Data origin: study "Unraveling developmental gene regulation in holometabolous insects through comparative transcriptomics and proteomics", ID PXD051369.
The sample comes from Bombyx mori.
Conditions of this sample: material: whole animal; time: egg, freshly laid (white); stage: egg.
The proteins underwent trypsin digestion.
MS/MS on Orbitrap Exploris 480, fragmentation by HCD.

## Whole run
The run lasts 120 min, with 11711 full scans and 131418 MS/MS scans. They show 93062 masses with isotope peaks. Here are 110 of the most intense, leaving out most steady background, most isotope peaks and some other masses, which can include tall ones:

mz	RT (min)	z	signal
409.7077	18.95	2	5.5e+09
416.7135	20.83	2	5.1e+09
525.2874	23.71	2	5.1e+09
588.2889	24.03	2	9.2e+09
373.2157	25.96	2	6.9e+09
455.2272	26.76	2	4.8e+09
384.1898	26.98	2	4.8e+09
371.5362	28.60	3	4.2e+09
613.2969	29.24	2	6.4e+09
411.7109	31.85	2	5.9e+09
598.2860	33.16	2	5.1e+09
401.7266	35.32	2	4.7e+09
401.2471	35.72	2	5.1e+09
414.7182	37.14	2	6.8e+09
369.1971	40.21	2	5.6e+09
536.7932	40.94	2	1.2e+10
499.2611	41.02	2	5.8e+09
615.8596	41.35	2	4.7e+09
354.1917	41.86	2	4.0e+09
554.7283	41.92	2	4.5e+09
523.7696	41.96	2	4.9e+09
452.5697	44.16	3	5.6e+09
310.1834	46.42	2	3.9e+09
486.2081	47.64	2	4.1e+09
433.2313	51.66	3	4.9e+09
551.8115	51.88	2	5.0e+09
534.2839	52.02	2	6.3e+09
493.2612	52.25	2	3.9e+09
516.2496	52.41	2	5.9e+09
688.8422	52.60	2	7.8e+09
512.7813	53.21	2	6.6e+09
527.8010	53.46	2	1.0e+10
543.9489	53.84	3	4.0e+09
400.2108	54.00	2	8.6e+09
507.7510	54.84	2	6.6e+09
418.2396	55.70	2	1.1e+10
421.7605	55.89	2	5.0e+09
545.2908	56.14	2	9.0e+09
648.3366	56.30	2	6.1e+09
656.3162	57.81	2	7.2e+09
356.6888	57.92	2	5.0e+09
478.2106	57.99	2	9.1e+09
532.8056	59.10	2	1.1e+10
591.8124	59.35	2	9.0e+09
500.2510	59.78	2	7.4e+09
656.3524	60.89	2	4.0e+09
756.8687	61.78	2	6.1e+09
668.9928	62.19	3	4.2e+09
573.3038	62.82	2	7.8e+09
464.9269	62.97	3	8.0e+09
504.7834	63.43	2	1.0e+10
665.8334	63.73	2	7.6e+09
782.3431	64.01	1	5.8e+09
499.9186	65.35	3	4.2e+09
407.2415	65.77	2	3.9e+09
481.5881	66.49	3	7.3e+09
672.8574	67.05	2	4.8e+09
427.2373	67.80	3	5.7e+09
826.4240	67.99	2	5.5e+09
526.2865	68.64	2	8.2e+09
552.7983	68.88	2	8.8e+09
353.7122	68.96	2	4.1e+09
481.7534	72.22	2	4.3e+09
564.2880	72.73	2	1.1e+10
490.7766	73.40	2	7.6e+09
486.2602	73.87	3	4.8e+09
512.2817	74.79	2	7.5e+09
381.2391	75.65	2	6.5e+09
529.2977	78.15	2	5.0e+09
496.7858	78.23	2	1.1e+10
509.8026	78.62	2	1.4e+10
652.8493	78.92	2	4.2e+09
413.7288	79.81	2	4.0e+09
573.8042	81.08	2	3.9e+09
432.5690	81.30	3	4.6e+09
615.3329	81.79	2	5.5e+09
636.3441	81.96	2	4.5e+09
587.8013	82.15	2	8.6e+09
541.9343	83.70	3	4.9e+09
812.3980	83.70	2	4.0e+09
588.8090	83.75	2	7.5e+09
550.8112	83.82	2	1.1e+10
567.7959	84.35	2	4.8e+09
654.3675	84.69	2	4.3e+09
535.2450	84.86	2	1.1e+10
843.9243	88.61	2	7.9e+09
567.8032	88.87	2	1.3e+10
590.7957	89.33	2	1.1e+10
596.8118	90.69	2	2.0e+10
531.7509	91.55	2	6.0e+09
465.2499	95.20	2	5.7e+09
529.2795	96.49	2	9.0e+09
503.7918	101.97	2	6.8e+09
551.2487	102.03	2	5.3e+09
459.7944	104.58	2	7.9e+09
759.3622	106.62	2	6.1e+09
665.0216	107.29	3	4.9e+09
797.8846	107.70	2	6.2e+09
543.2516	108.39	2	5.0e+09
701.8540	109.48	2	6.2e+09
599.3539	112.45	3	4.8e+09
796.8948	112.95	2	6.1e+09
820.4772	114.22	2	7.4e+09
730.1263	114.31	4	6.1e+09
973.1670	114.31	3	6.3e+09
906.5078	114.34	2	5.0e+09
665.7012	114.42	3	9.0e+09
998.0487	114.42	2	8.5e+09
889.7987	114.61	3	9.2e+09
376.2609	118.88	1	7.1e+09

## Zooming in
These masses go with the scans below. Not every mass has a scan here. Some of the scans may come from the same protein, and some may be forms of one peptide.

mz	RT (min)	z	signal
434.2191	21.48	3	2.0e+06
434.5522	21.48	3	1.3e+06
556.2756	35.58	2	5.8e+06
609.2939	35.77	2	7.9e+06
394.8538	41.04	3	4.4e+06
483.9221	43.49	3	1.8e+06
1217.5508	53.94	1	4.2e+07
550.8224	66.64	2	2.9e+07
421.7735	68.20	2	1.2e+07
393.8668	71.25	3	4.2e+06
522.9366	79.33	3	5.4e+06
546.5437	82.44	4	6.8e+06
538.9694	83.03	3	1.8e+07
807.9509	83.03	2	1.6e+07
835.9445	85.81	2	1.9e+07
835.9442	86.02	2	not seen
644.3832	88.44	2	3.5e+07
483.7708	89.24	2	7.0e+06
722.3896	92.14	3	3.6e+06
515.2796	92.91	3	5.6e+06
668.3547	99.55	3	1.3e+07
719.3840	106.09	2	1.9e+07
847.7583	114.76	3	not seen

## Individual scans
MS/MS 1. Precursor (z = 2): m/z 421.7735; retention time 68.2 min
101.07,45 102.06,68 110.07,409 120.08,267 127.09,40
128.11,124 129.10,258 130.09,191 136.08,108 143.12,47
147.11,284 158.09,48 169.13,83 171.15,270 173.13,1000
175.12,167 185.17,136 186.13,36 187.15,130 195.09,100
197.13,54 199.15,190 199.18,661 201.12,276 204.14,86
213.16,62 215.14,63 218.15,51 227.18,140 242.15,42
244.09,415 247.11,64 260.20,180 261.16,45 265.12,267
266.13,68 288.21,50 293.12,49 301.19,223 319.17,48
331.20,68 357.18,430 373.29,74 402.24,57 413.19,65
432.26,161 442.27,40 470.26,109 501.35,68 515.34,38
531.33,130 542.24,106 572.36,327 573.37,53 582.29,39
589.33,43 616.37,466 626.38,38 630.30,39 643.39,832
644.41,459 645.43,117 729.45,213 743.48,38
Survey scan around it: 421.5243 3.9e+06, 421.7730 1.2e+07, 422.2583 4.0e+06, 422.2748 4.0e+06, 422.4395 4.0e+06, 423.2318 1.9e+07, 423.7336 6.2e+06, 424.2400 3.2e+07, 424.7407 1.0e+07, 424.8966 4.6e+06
Leading candidate: LIDQIIK 99%
Protein: Thymidylate synthase (692978, Q2F5K5)
Identified fragments:
mz,ion
101.07,imm(Q)
129.10,y1-H2O
130.09,y1-NH3
147.11,y1
199.18,a2
227.18,b2
260.20,y2
357.18,internal IDQ
373.29,y3
442.27,a4
470.26,b4
501.35,y4
616.37,y5
729.45,y6

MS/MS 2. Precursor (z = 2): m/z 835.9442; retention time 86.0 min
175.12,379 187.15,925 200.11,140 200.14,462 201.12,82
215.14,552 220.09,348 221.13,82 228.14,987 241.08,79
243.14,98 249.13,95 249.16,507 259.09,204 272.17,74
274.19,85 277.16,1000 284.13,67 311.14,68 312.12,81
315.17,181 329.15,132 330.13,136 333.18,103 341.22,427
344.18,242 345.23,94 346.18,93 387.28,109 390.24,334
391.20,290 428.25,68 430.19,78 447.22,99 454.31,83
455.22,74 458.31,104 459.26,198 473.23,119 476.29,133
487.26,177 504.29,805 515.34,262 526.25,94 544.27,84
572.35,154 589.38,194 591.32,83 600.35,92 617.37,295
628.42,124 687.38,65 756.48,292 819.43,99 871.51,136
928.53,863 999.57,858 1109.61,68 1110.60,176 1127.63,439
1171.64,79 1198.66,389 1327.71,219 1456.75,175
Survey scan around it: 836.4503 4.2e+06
Leading candidate: TLEEAQAGDQLGALVR 99%
Protein: Elongation factor Tu (692807, Q2F6A6)
Identified fragments:
mz,ion
175.12,y1
187.15,a2
200.11,internal AQ
215.14,b2
241.08,internal EE-H2O
243.14,internal LE
259.09,internal EE
274.19,y2
311.14,internal EAQ-H2O
312.12,internal EEA-H2O
329.15,internal EAQ
330.13,internal EEA
341.22,internal GALV
344.18,b3
387.28,y3
455.22,b4-H2O
458.31,y4
473.23,b4
515.34,y5
526.25,b5-H2O
544.27,b5
591.32,y12-NH3++
628.42,y6
756.48,y7
871.51,y8
928.53,y9
999.57,y10
1109.61,y11-H2O
1110.60,y11-NH3
1127.63,y11
1198.66,y12
1327.71,y13
1456.75,y14

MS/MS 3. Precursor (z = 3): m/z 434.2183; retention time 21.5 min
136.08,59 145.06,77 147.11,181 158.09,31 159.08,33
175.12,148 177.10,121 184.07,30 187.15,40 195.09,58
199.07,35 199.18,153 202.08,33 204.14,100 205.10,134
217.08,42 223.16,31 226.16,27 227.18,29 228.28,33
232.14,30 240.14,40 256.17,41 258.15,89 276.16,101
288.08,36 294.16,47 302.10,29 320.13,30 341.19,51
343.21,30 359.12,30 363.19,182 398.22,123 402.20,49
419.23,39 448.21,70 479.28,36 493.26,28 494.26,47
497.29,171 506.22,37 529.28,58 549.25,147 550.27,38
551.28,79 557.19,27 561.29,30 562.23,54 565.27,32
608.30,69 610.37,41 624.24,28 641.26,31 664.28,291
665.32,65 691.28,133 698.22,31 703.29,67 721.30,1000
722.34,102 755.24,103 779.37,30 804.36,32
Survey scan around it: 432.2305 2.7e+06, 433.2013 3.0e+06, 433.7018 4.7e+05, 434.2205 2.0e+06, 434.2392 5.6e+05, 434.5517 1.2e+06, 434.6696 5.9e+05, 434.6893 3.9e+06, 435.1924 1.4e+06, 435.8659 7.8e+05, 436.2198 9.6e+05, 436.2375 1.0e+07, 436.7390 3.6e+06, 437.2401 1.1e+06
Leading candidate: KGTDC[Carbamidomethyl]EIVGHGK 99%
Protein: Elongation factor Tu (692807, Q2F6A6)
Identified fragments:
mz,ion
147.11,y1
204.14,y2
294.16,internal VGH
341.19,y3
398.22,y4
402.20,b4
497.29,y5
549.25,b10++
562.23,b5
610.37,y6
691.28,b6
804.36,b7

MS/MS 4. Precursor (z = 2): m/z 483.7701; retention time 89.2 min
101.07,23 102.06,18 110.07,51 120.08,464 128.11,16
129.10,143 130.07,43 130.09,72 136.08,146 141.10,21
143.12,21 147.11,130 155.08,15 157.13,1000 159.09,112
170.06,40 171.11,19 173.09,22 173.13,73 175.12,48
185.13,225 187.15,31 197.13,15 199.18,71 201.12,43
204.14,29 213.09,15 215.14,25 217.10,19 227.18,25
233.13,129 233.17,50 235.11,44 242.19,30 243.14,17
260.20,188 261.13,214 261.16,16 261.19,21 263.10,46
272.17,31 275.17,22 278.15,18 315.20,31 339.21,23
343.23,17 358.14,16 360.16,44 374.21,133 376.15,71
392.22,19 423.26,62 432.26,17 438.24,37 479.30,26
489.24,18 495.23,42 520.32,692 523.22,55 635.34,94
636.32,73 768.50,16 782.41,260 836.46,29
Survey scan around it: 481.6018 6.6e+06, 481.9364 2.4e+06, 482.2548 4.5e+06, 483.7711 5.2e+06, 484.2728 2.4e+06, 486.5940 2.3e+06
Leading candidate: ALFDPYLK 99%
Protein: AP-3 complex subunit beta (A0A8R2R759)
Identified fragments:
mz,ion
120.08,imm(F)
129.10,y1-H2O
130.09,y1-NH3
136.08,imm(Y)
147.11,y1
157.13,a2
185.13,b2
213.09,internal DP
233.13,internal PY-CO
233.17,internal LF-CO
235.11,internal FD-CO
242.19,y2-H2O
260.20,y2
261.13,internal PY
261.16,internal LF
263.10,internal FD
360.16,internal FDP
374.21,internal PYL
423.26,y3
489.24,internal DPYL
520.32,y4
523.22,internal FDPY
635.34,y5
782.41,y6

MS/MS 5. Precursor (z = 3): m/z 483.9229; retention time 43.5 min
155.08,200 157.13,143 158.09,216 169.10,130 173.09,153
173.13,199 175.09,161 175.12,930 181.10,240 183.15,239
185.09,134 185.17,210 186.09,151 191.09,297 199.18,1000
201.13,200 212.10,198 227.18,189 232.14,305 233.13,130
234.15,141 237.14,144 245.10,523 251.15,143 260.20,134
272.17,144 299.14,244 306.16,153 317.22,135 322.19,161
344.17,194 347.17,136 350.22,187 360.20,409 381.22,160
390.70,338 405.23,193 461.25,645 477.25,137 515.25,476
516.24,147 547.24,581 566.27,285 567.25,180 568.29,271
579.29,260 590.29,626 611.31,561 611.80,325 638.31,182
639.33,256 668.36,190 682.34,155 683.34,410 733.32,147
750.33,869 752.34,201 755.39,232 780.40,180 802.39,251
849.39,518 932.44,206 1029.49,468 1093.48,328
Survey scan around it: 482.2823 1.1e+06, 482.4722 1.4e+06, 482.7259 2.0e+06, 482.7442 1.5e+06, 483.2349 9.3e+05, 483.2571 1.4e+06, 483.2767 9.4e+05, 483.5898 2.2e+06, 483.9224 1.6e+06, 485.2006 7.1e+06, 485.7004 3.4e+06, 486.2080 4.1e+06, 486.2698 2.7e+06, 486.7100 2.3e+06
Leading candidate: LLKPM[Oxidation]VC[Carbamidomethyl]ETGQR picked at isotope +2 90% / LLKP[Oxidation]MVC[Carbamidomethyl]ETGQR picked at isotope +2 10%
Positional isomers that this scan does not fully resolve.
Protein: Elongation factor Tu (692807, Q2F6A6)
Identified fragments under the best match:
mz,ion
158.09,y1-NH3
175.12,y1
199.18,a2
227.18,b2
344.17,internal PM[Oxidation]V
360.20,y3
461.25,y4
477.25,precursor-H2O+++
515.25,y9-CH4SO++
547.24,y9++
590.29,y5
750.33,y6
849.39,y7
932.44,y8-CH4SO
1029.49,y9-CH4SO
1093.48,y9

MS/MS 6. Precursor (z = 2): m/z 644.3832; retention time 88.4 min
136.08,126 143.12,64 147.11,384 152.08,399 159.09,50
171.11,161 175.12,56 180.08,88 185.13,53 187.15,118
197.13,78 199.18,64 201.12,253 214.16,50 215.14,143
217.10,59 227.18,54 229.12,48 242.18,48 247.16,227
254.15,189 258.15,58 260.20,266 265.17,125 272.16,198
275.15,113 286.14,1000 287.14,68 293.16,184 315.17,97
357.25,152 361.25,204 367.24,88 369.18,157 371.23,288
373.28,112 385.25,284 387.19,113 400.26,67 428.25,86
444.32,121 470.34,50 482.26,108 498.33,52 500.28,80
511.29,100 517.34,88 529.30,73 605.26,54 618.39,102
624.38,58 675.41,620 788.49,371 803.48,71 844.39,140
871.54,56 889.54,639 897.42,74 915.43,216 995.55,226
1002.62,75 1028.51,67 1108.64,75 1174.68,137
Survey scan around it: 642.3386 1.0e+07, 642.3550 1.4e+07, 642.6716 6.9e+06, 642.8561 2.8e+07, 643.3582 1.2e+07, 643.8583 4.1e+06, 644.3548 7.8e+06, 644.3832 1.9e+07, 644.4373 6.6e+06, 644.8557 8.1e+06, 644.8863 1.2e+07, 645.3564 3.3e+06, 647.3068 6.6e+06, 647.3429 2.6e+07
Leading candidate: LGDITLGTGVITK 98%
Protein: Elongation factor Tu (692807, Q2F6A6)
Identified fragments:
mz,ion
143.12,a2
147.11,y1
171.11,b2
187.15,internal IT-CO
197.13,internal IT-H2O
201.12,internal DI-CO
215.14,internal IT
229.12,internal DI
254.15,internal TLG-H2O
258.15,a3
272.16,internal TLG
286.14,b3
315.17,internal GTGV
361.25,y3
371.23,internal TGVI
385.25,internal ITLG
387.19,internal GDIT
482.26,b5-H2O
500.28,b5
517.34,y5
618.39,y6
675.41,y7
788.49,y8
871.54,y9-H2O
889.54,y9
1002.62,y10
1174.68,y12

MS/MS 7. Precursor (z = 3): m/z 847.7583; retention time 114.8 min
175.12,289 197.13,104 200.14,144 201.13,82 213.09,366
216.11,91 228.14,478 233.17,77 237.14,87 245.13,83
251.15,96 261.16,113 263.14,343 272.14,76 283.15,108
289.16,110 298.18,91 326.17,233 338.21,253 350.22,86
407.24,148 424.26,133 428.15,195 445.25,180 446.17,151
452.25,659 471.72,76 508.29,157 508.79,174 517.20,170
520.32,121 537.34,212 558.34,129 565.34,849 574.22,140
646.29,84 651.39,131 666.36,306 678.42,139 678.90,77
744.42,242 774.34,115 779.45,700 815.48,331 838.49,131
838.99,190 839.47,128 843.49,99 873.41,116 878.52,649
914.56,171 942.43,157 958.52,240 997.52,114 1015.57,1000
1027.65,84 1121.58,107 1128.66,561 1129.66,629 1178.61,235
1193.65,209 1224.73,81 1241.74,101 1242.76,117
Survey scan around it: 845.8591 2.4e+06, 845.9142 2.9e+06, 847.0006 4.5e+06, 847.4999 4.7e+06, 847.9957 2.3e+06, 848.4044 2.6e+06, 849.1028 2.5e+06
Leading candidate: NLLQRFRSIIGDEHTDDNQNR 55% / anything else 45%
Protein: DH domain-containing protein (A0A8R2RB10), if the peptide is right
Identified fragments:
mz,ion
175.12,y1
200.14,a2
228.14,b2
272.14,y2-NH3
289.16,y2
452.25,b4-NH3
508.29,b8++
508.79,b8++ 13C
646.29,y5
1015.57,b8
1128.66,b9
1129.66,b9 13C
1224.73,b10-NH3
1241.74,b10

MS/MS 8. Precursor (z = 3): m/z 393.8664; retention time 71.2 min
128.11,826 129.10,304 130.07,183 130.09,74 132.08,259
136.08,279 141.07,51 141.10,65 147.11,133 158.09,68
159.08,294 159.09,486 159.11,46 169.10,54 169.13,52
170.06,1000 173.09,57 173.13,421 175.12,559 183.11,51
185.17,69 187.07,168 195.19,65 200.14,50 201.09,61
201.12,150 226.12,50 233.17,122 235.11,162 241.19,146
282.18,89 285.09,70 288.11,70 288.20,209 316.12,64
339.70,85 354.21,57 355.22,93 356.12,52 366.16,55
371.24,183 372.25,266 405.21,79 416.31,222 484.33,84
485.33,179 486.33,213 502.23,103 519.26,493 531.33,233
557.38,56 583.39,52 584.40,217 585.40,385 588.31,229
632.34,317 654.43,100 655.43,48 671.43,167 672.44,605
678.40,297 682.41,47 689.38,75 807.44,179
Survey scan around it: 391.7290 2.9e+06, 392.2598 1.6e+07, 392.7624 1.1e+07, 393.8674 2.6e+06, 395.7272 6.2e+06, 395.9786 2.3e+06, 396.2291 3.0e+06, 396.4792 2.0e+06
Leading candidate: WDAEFDKLR 99%
Protein: AP-3 complex subunit beta (A0A8R2R759)
Identified fragments:
mz,ion
158.09,y1-NH3
159.09,imm(W)
175.12,y1
200.14,y3-NH3++
288.20,y2
339.70,y5++
531.33,y4
678.40,y5
807.44,y6

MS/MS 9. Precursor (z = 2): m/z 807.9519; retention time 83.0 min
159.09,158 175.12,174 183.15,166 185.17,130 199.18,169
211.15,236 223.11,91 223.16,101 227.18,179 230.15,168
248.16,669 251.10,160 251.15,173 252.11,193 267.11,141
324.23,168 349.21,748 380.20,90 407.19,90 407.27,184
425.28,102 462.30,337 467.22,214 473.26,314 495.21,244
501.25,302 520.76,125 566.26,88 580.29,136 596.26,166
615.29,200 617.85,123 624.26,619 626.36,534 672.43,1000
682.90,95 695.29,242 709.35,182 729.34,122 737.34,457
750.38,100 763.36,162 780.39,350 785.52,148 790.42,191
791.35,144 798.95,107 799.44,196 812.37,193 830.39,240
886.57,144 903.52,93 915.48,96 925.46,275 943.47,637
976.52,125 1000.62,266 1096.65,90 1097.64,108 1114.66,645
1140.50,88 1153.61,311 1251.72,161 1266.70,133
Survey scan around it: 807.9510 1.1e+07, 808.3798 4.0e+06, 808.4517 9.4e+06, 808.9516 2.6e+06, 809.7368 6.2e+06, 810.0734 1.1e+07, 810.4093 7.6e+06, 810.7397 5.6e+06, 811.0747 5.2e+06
Leading candidate: YSLHNNTLPLLTTK 99%
Protein: Thymidylate synthase (692978, Q2F5K5)
Identified fragments:
mz,ion
183.15,internal LP-CO
199.18,internal LL-CO
211.15,internal LP
223.11,a2
223.16,internal LH-CO
227.18,internal LL
230.15,y2-H2O
248.16,y2
251.10,b2
251.15,internal LH
252.11,internal HN
324.23,internal LPL
349.21,y3
425.28,internal TLPL
462.30,y4
473.26,a4
501.25,b4
520.76,b9++
615.29,b5
617.85,y11-NH3++
626.36,y11++
672.43,y6
682.90,y12++
729.34,b6
785.52,y7
798.95,precursor-H2O++
799.44,precursor-NH3++
812.37,b7-H2O
830.39,b7
886.57,y8
915.48,a8
925.46,b8-H2O
943.47,b8
1000.62,y9
1096.65,y10-H2O
1097.64,y10-NH3
1114.66,y10
1153.61,b10
1251.72,y11
1266.70,b11

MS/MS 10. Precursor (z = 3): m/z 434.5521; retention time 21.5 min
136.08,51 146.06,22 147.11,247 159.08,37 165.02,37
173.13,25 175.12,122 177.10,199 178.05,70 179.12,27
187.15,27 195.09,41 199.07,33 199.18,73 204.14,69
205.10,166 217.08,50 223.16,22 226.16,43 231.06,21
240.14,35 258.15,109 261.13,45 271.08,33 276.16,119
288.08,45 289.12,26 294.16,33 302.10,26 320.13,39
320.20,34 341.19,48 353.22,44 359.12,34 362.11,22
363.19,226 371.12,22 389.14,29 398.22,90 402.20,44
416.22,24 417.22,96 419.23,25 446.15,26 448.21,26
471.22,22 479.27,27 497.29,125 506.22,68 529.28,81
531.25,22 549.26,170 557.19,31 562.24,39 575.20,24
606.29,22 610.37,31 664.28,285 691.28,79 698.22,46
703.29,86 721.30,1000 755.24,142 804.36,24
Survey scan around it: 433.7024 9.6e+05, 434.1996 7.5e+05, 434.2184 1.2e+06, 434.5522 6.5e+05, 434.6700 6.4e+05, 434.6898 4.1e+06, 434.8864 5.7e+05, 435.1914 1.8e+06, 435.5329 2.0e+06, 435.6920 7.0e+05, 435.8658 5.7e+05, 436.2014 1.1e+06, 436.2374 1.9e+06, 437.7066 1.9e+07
Leading candidate: KGTDC[Carbamidomethyl]EIVGHGK picked at isotope +1 99%
Protein: Elongation factor Tu (692807, Q2F6A6)
Identified fragments:
mz,ion
147.11,y1
204.14,y2
341.19,y3
398.22,y4
402.20,b4
497.29,y5
549.26,b10++
562.24,b5
610.37,y6
691.28,b6
804.36,b7

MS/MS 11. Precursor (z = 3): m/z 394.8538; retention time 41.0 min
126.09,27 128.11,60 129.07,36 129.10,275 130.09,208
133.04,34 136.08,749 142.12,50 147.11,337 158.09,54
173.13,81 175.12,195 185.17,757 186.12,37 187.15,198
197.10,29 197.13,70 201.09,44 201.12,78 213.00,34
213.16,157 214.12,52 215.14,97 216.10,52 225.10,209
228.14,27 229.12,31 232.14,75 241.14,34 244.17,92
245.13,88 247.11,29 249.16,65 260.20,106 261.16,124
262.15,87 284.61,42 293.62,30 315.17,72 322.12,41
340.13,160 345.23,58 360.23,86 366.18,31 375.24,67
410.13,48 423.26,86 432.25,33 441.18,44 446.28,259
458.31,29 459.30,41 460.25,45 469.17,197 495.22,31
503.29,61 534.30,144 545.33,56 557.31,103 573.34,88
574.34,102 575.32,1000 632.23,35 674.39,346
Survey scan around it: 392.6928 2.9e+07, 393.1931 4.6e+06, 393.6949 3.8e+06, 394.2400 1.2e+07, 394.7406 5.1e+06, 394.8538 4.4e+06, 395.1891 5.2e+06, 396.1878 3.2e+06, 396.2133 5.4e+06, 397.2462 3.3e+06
Leading candidate: SHDEYQYLK 99%
Protein: Thymidylate synthase (692978, Q2F5K5)
Identified fragments:
mz,ion
129.10,y1-H2O
130.09,y1-NH3
136.08,imm(Y)
147.11,y1
197.10,a2
225.10,b2
260.20,y2
322.12,b3-H2O
340.13,b3
423.26,y3
441.18,a4
469.17,b4
534.30,y4-NH3
632.23,b5

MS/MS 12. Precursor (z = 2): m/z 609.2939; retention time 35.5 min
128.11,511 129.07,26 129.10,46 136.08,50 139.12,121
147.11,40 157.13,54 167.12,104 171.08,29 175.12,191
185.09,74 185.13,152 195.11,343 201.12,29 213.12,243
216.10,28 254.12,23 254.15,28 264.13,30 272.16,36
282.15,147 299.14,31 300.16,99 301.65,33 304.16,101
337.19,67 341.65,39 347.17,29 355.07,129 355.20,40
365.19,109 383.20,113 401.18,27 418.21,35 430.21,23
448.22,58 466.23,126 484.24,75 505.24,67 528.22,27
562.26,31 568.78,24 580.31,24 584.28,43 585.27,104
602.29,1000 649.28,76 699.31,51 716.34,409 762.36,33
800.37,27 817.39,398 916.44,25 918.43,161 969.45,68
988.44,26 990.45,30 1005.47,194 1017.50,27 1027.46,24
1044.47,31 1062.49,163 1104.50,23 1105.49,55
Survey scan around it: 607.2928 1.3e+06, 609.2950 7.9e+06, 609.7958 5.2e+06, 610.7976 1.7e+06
Leading candidate: INNNLSEEER 90%
Protein: Elongation factor Tu (692807, Q2F6A6)
Identified fragments:
mz,ion
175.12,y1
304.16,y2
562.26,y4
649.28,y5
762.36,y6
990.45,y8
1104.50,y9

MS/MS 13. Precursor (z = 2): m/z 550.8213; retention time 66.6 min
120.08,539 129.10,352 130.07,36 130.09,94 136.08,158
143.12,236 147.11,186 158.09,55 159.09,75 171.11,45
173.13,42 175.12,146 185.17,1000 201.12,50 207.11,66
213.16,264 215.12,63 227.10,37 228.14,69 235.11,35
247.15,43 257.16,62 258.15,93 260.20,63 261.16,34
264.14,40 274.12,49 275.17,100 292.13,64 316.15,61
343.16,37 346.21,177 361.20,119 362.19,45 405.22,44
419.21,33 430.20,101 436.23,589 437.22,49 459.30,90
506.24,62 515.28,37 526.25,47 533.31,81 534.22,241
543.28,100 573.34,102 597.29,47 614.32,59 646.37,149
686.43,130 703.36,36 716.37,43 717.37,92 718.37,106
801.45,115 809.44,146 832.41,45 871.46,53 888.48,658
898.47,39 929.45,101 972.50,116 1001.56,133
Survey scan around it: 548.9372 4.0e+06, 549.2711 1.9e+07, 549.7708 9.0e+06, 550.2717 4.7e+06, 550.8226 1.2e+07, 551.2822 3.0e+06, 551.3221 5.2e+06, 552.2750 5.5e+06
Leading candidate: VLSDLNLAQK 99%
Protein: Elongation factor Tu (692807, Q2F6A6)
Identified fragments:
mz,ion
129.10,y1-H2O
130.09,y1-NH3
147.11,y1
173.13,internal LS-CO
185.17,a2
201.12,internal LS
213.16,b2
228.14,internal LN
257.16,y2-H2O
258.15,y2-NH3
275.17,y2
316.15,internal LSD
343.16,internal DLN
346.21,y3
430.20,internal SDLN
436.23,y8-NH3++
459.30,y4
573.34,y5
686.43,y6
801.45,y7
871.46,y8-NH3
888.48,y8
1001.56,y9

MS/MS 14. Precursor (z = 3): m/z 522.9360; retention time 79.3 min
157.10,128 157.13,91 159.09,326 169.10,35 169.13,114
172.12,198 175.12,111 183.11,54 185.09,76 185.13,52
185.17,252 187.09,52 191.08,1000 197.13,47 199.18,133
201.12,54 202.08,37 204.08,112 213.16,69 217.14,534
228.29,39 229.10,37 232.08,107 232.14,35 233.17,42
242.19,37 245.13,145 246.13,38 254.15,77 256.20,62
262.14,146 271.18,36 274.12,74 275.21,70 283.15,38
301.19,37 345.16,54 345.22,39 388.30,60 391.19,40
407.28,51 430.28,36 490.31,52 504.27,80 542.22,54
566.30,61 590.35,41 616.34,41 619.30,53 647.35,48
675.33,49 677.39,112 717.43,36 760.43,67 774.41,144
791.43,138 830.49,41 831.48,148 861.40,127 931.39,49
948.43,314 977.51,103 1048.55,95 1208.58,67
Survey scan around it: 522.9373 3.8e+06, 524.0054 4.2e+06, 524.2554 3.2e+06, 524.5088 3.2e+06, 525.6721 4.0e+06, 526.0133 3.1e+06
Leading candidate: MLIC[Carbamidomethyl]AWNSSDLKK picked at isotope +1 99%
Protein: Thymidylate synthase (692978, Q2F5K5)
Identified fragments:
mz,ion
159.09,imm(W)
217.14,a2
245.13,b2
275.21,y2
345.16,internal IC[Carbamidomethyl]A
388.30,y3
590.35,y5
677.39,y6
774.41,y7-NH3
791.43,y7
977.51,y8
1048.55,y9
1208.58,y10

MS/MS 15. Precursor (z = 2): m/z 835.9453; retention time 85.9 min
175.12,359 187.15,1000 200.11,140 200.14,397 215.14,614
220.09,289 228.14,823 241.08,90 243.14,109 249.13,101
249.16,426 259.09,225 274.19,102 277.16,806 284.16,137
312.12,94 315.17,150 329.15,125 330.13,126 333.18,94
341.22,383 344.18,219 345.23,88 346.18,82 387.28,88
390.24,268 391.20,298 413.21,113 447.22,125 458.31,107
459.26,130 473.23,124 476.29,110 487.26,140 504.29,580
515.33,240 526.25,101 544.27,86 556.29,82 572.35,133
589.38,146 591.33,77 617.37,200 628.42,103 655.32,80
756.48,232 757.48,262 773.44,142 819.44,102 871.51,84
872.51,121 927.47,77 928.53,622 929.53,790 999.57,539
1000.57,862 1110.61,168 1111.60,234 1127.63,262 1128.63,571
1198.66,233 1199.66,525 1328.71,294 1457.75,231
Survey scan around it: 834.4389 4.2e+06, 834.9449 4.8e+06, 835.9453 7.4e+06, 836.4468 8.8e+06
Same precursor as scan 2 and at about the same time. Recurring here: that scan's y5, y6, y7, y8, y9, y10, y11 and y12.
Leading candidate: TLEEAQAGDQLGALVR 99%
Protein: Elongation factor Tu (692807, Q2F6A6)
Identified fragments:
mz,ion
175.12,y1
187.15,a2
215.14,b2
274.19,y2
312.12,internal EEA-H2O
329.15,internal EAQ
330.13,internal EEA
341.22,internal GALV
344.18,b3
387.28,y3
458.31,y4
473.23,b4
515.33,y5
526.25,b5-H2O
544.27,b5
591.33,y12-NH3++
628.42,y6
756.48,y7
871.51,y8
928.53,y9
999.57,y10
1127.63,y11
1198.66,y12

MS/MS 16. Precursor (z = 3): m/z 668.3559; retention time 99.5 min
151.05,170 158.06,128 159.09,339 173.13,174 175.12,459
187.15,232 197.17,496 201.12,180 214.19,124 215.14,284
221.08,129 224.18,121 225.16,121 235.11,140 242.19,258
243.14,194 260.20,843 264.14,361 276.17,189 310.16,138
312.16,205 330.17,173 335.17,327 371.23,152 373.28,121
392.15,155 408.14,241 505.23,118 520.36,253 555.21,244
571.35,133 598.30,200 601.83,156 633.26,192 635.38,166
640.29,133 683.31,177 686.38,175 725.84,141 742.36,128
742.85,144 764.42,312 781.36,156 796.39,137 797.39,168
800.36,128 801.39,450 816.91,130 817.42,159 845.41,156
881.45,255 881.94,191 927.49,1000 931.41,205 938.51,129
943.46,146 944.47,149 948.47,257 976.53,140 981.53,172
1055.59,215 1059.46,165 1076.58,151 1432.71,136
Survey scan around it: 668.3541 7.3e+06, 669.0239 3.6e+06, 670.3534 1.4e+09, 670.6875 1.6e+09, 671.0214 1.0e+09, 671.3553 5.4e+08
Leading candidate: KIESIDDFKYEDFIIK 99%
Protein: Thymidylate synthase (692978, Q2F5K5)
Identified fragments:
mz,ion
173.13,internal SI-CO
187.15,y3++
201.12,internal SI
214.19,a2
215.14,internal IE-CO
224.18,b2-H2O
225.16,b2-NH3
242.19,b2
243.14,internal IE
260.20,y2
276.17,internal FK
312.16,internal IES-H2O
330.17,internal IES
371.23,b3
373.28,y3
392.15,internal EDF
408.14,internal YED
505.23,internal EDFI
520.36,y4
571.35,b5
601.83,y9++
635.38,y5
686.38,b6
742.36,b12++
764.42,y6
816.91,y13++
817.42,y13++ 13C
927.49,y7
948.47,b8
1055.59,y8
1076.58,b9
1432.71,y11

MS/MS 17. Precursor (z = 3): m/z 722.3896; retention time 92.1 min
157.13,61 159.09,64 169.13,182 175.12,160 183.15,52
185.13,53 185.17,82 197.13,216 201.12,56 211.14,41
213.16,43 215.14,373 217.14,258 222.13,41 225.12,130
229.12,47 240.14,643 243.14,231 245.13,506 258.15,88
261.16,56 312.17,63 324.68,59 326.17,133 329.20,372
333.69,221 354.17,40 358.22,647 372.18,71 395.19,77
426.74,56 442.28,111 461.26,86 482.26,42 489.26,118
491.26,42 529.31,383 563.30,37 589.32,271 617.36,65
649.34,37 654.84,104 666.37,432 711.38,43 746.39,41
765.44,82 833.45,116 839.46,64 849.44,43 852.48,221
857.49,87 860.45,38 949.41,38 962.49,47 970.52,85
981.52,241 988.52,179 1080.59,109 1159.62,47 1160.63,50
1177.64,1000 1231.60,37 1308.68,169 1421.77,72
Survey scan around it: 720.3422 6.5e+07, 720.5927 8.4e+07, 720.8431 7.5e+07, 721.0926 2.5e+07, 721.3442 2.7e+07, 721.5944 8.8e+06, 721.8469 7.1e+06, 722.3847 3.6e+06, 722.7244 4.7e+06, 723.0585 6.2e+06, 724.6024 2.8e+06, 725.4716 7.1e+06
Leading candidate: ELEKPFLMPVESVHSIPGR 99%
Protein: Elongation factor Tu (692807, Q2F6A6)
Identified fragments:
mz,ion
169.13,internal PV-CO
175.12,y1
183.15,internal IP-CO
197.13,internal PV
201.12,internal SI
211.14,internal IP
215.14,a2
217.14,internal PF-CO
225.12,b2-H2O
229.12,internal VE
240.14,internal EK-H2O
243.14,b2
245.13,internal PF
258.15,internal EK
261.16,internal FL
312.17,y3-NH3
324.68,y6-H2O++
326.17,internal PVE
329.20,y3
333.69,y6++
354.17,b3-H2O
358.22,internal PFL
372.18,b3
426.74,y8++
442.28,y4
482.26,b4-H2O
489.26,internal PFLM
491.26,y9++
529.31,y5
589.32,y11++
649.34,y6-NH3
654.84,y12++
666.37,y6
765.44,y7
833.45,y15++
852.48,y8
857.49,b7
970.52,b8-H2O
981.52,y9
988.52,b8
1080.59,y10
1177.64,y11
1308.68,y12
1421.77,y13

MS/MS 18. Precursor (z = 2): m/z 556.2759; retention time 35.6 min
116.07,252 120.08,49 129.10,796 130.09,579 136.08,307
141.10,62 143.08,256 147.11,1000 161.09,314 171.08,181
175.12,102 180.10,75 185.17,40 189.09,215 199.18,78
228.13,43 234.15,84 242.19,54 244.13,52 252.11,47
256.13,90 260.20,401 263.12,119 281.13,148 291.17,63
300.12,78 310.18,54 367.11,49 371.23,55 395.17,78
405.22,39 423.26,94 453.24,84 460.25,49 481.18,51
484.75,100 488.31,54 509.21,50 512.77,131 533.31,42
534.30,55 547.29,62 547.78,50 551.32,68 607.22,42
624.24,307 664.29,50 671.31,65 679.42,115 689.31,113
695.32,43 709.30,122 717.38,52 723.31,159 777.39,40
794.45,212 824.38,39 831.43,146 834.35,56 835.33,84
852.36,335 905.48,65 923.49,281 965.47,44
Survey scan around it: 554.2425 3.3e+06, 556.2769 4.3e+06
Leading candidate: [Acetyl]-THNNDVEIK 99%
Protein: Thymidylate synthase (692978, Q2F5K5)
Identified fragments:
mz,ion
116.07,a1
129.10,y1-H2O
130.09,y1-NH3
147.11,y1
242.19,y2-H2O
252.11,internal HN
260.20,y2
263.12,b2-H2O
281.13,b2
371.23,y3-H2O
395.17,b3
481.18,internal HNND
484.75,y8++
488.31,y4
509.21,b4
607.22,b5-NH3
624.24,b5
717.38,y6
723.31,b6
831.43,y7
834.35,b7-H2O
835.33,b7-NH3
852.36,b7

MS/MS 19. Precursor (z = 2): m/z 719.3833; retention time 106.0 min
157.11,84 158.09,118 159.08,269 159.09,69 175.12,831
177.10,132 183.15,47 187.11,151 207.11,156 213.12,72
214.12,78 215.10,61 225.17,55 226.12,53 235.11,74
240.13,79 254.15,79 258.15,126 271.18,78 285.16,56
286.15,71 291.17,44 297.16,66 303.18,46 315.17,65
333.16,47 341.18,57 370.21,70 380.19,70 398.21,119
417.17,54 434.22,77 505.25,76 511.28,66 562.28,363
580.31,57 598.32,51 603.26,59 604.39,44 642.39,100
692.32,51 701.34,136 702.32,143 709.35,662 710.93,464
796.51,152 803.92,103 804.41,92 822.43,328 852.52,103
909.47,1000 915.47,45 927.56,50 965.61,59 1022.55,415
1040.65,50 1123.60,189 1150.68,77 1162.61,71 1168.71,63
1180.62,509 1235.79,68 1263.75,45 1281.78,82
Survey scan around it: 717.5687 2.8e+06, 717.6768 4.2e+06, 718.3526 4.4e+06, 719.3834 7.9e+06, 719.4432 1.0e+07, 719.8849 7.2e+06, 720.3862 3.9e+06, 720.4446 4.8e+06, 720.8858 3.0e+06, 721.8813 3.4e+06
Leading candidate: TGVGTLSIFGAMQR 99%
Protein: Thymidylate synthase (692978, Q2F5K5)
Identified fragments:
mz,ion
158.09,y1-NH3
159.08,b2
175.12,y1
214.12,internal GVG
240.13,b3-H2O
258.15,b3
286.15,y2-NH3
297.16,b4-H2O
303.18,y2
315.17,b4
398.21,b5-H2O
434.22,y3
505.25,y4
562.28,y5
598.32,b7-H2O
692.32,y6-NH3
709.35,y6
822.43,y7
909.47,y8
1022.55,y9
1123.60,y10
1162.61,y11-H2O
1180.62,y11
Likely interfering peptide: RLQLMPILGQLR, 2+, precursor 719.44. Ions: y7 796.51, b7 852.52, b10 1150.68, y11 1281.78

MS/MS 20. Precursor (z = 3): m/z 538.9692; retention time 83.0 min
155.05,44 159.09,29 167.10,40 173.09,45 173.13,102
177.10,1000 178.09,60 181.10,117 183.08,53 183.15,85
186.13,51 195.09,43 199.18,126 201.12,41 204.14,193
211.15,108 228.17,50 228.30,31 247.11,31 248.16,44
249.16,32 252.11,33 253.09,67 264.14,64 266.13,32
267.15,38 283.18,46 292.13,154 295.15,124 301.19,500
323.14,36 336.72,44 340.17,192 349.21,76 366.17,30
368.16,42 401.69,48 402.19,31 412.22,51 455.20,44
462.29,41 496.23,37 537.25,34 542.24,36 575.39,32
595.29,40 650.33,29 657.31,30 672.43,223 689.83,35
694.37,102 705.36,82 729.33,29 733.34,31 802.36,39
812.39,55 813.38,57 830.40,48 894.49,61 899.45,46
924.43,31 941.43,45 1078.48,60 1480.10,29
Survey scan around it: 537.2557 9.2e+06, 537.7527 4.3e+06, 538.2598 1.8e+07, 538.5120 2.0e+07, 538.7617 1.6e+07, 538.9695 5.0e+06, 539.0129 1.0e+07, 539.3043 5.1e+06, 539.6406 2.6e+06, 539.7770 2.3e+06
Same neutral mass as scan 9, in a different charge state and at about the same time. Shared peaks include scan 9's b6, b7, y2, y3, y4 and y6.
Leading candidate: YSLHNNTLPLLTTK 90%
Protein: Thymidylate synthase (692978, Q2F5K5)
Identified fragments:
mz,ion
248.16,y2
336.72,y6++
349.21,y3
462.29,y4
575.39,y5
672.43,y6
729.33,b6
812.39,b7-H2O
813.38,b7-H2O 13C
830.40,b7

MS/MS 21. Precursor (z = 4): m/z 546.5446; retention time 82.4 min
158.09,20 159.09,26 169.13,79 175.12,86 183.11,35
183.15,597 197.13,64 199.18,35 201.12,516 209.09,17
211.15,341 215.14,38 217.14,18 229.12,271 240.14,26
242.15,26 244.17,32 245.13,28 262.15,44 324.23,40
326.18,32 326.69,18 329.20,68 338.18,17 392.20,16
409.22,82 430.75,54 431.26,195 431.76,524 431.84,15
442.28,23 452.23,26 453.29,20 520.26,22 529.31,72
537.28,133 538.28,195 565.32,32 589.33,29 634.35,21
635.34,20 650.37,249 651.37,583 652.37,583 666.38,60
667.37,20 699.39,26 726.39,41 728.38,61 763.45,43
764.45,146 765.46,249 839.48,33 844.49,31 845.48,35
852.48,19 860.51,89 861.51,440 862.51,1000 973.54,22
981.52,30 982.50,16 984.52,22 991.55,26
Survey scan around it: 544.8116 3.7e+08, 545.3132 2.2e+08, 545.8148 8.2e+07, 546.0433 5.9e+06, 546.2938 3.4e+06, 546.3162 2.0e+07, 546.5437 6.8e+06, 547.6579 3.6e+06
Leading candidate: ELEKPFLM[Oxidation]PVESVHSIPGR picked at isotope +2 90%
Protein: Elongation factor Tu (692807, Q2F6A6)
Identified fragments:
mz,ion
158.09,y1-NH3
175.12,y1
215.14,a2
329.20,y3
442.28,y4
529.31,y5
589.33,y11++
666.38,y6
726.39,b6-H2O
839.48,b7-H2O
852.48,y8
981.52,y9

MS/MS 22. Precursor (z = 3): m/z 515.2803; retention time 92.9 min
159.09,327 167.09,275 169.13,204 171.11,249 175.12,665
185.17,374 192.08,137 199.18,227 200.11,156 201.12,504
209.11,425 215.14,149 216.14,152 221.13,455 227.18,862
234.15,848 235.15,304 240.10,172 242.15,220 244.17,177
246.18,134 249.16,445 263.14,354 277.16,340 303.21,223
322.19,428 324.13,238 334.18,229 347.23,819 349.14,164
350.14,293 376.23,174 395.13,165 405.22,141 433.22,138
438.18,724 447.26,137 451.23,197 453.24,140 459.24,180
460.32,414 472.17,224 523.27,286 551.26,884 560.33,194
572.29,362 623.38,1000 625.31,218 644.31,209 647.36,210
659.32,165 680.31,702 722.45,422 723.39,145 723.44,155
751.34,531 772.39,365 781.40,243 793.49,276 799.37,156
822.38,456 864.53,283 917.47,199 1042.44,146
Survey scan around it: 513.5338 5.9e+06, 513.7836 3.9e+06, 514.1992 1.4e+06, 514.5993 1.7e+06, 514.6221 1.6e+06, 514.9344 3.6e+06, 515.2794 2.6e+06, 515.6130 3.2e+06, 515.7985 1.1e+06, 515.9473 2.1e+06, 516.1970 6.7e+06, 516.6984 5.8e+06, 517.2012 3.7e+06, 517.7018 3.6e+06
Leading candidate: AHDNLEAAVYILSK 99%
Protein: Elongation factor Tu (692807, Q2F6A6)
Identified fragments:
mz,ion
209.11,b2
216.14,y2-H2O
234.15,y2
242.15,internal AAV
324.13,b3
334.18,internal AVY
347.23,y3
376.23,internal VYI
405.22,internal AAVY
438.18,b4
447.26,internal AVYI
460.32,y4
523.27,a5
551.26,b5
623.38,y5
680.31,b6
722.45,y6
751.34,b7
793.49,y7
822.38,b8
864.53,y8

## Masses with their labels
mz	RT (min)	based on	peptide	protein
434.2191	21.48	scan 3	KGTDC[Carbamidomethyl]EIVGHGK	Elongation factor Tu (Q2F6A6)
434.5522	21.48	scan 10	KGTDC[Carbamidomethyl]EIVGHGK picked at isotope +1	Elongation factor Tu (Q2F6A6)
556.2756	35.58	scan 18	[Acetyl]-THNNDVEIK	Thymidylate synthase (Q2F5K5)
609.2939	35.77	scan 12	INNNLSEEER	Elongation factor Tu (Q2F6A6)
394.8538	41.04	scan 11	SHDEYQYLK	Thymidylate synthase (Q2F5K5)
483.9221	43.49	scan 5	LLKPM[Oxidation]VC[Carbamidomethyl]ETGQR picked at isotope +2 (site uncertain)	Elongation factor Tu (Q2F6A6)
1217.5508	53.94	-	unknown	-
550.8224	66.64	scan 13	VLSDLNLAQK	Elongation factor Tu (Q2F6A6)
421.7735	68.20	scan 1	LIDQIIK	Thymidylate synthase (Q2F5K5)
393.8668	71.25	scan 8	WDAEFDKLR	AP-3 complex subunit beta (A0A8R2R759)
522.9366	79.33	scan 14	MLIC[Carbamidomethyl]AWNSSDLKK picked at isotope +1	Thymidylate synthase (Q2F5K5)
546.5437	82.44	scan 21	ELEKPFLM[Oxidation]PVESVHSIPGR picked at isotope +2	Elongation factor Tu (Q2F6A6)
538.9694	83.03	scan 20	YSLHNNTLPLLTTK	Thymidylate synthase (Q2F5K5)
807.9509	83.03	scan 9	YSLHNNTLPLLTTK	Thymidylate synthase (Q2F5K5)
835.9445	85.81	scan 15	TLEEAQAGDQLGALVR	Elongation factor Tu (Q2F6A6)
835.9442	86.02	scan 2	TLEEAQAGDQLGALVR	Elongation factor Tu (Q2F6A6)
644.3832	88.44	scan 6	LGDITLGTGVITK	Elongation factor Tu (Q2F6A6)
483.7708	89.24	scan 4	ALFDPYLK	AP-3 complex subunit beta (A0A8R2R759)
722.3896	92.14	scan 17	ELEKPFLMPVESVHSIPGR	Elongation factor Tu (Q2F6A6)
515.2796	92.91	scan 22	AHDNLEAAVYILSK	Elongation factor Tu (Q2F6A6)
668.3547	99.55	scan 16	KIESIDDFKYEDFIIK	Thymidylate synthase (Q2F5K5)
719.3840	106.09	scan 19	TGVGTLSIFGAMQR	Thymidylate synthase (Q2F5K5)
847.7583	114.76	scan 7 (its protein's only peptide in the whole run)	NLLQRFRSIIGDEHTDDNQNR (uncertain)	DH domain-containing protein (A0A8R2RB10), if the peptide is right (rests on one peptide)

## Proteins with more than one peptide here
- Scans 1, 9, 11, 14, 16, 18, 19 and 20: 7 peptides of Thymidylate synthase (692978, Q2F5K5). These scans cover residues 2-26, 35-62, 162-174 and 269-284 of its 298 residues.
- Scans 2, 3, 5, 6, 10, 12, 13, 15, 17, 21 and 22: 8 peptides of Elongation factor Tu (692807, Q2F6A6). These scans cover residues 82-91, 254-272, 287-298, 313-328, 349-362, 410-421 and 426-448 of its 465 residues.
- Scans 4 and 8: 2 peptides of AP-3 complex subunit beta (A0A8R2R759). These scans cover residues 359-366 and 945-953 of its 1046 residues.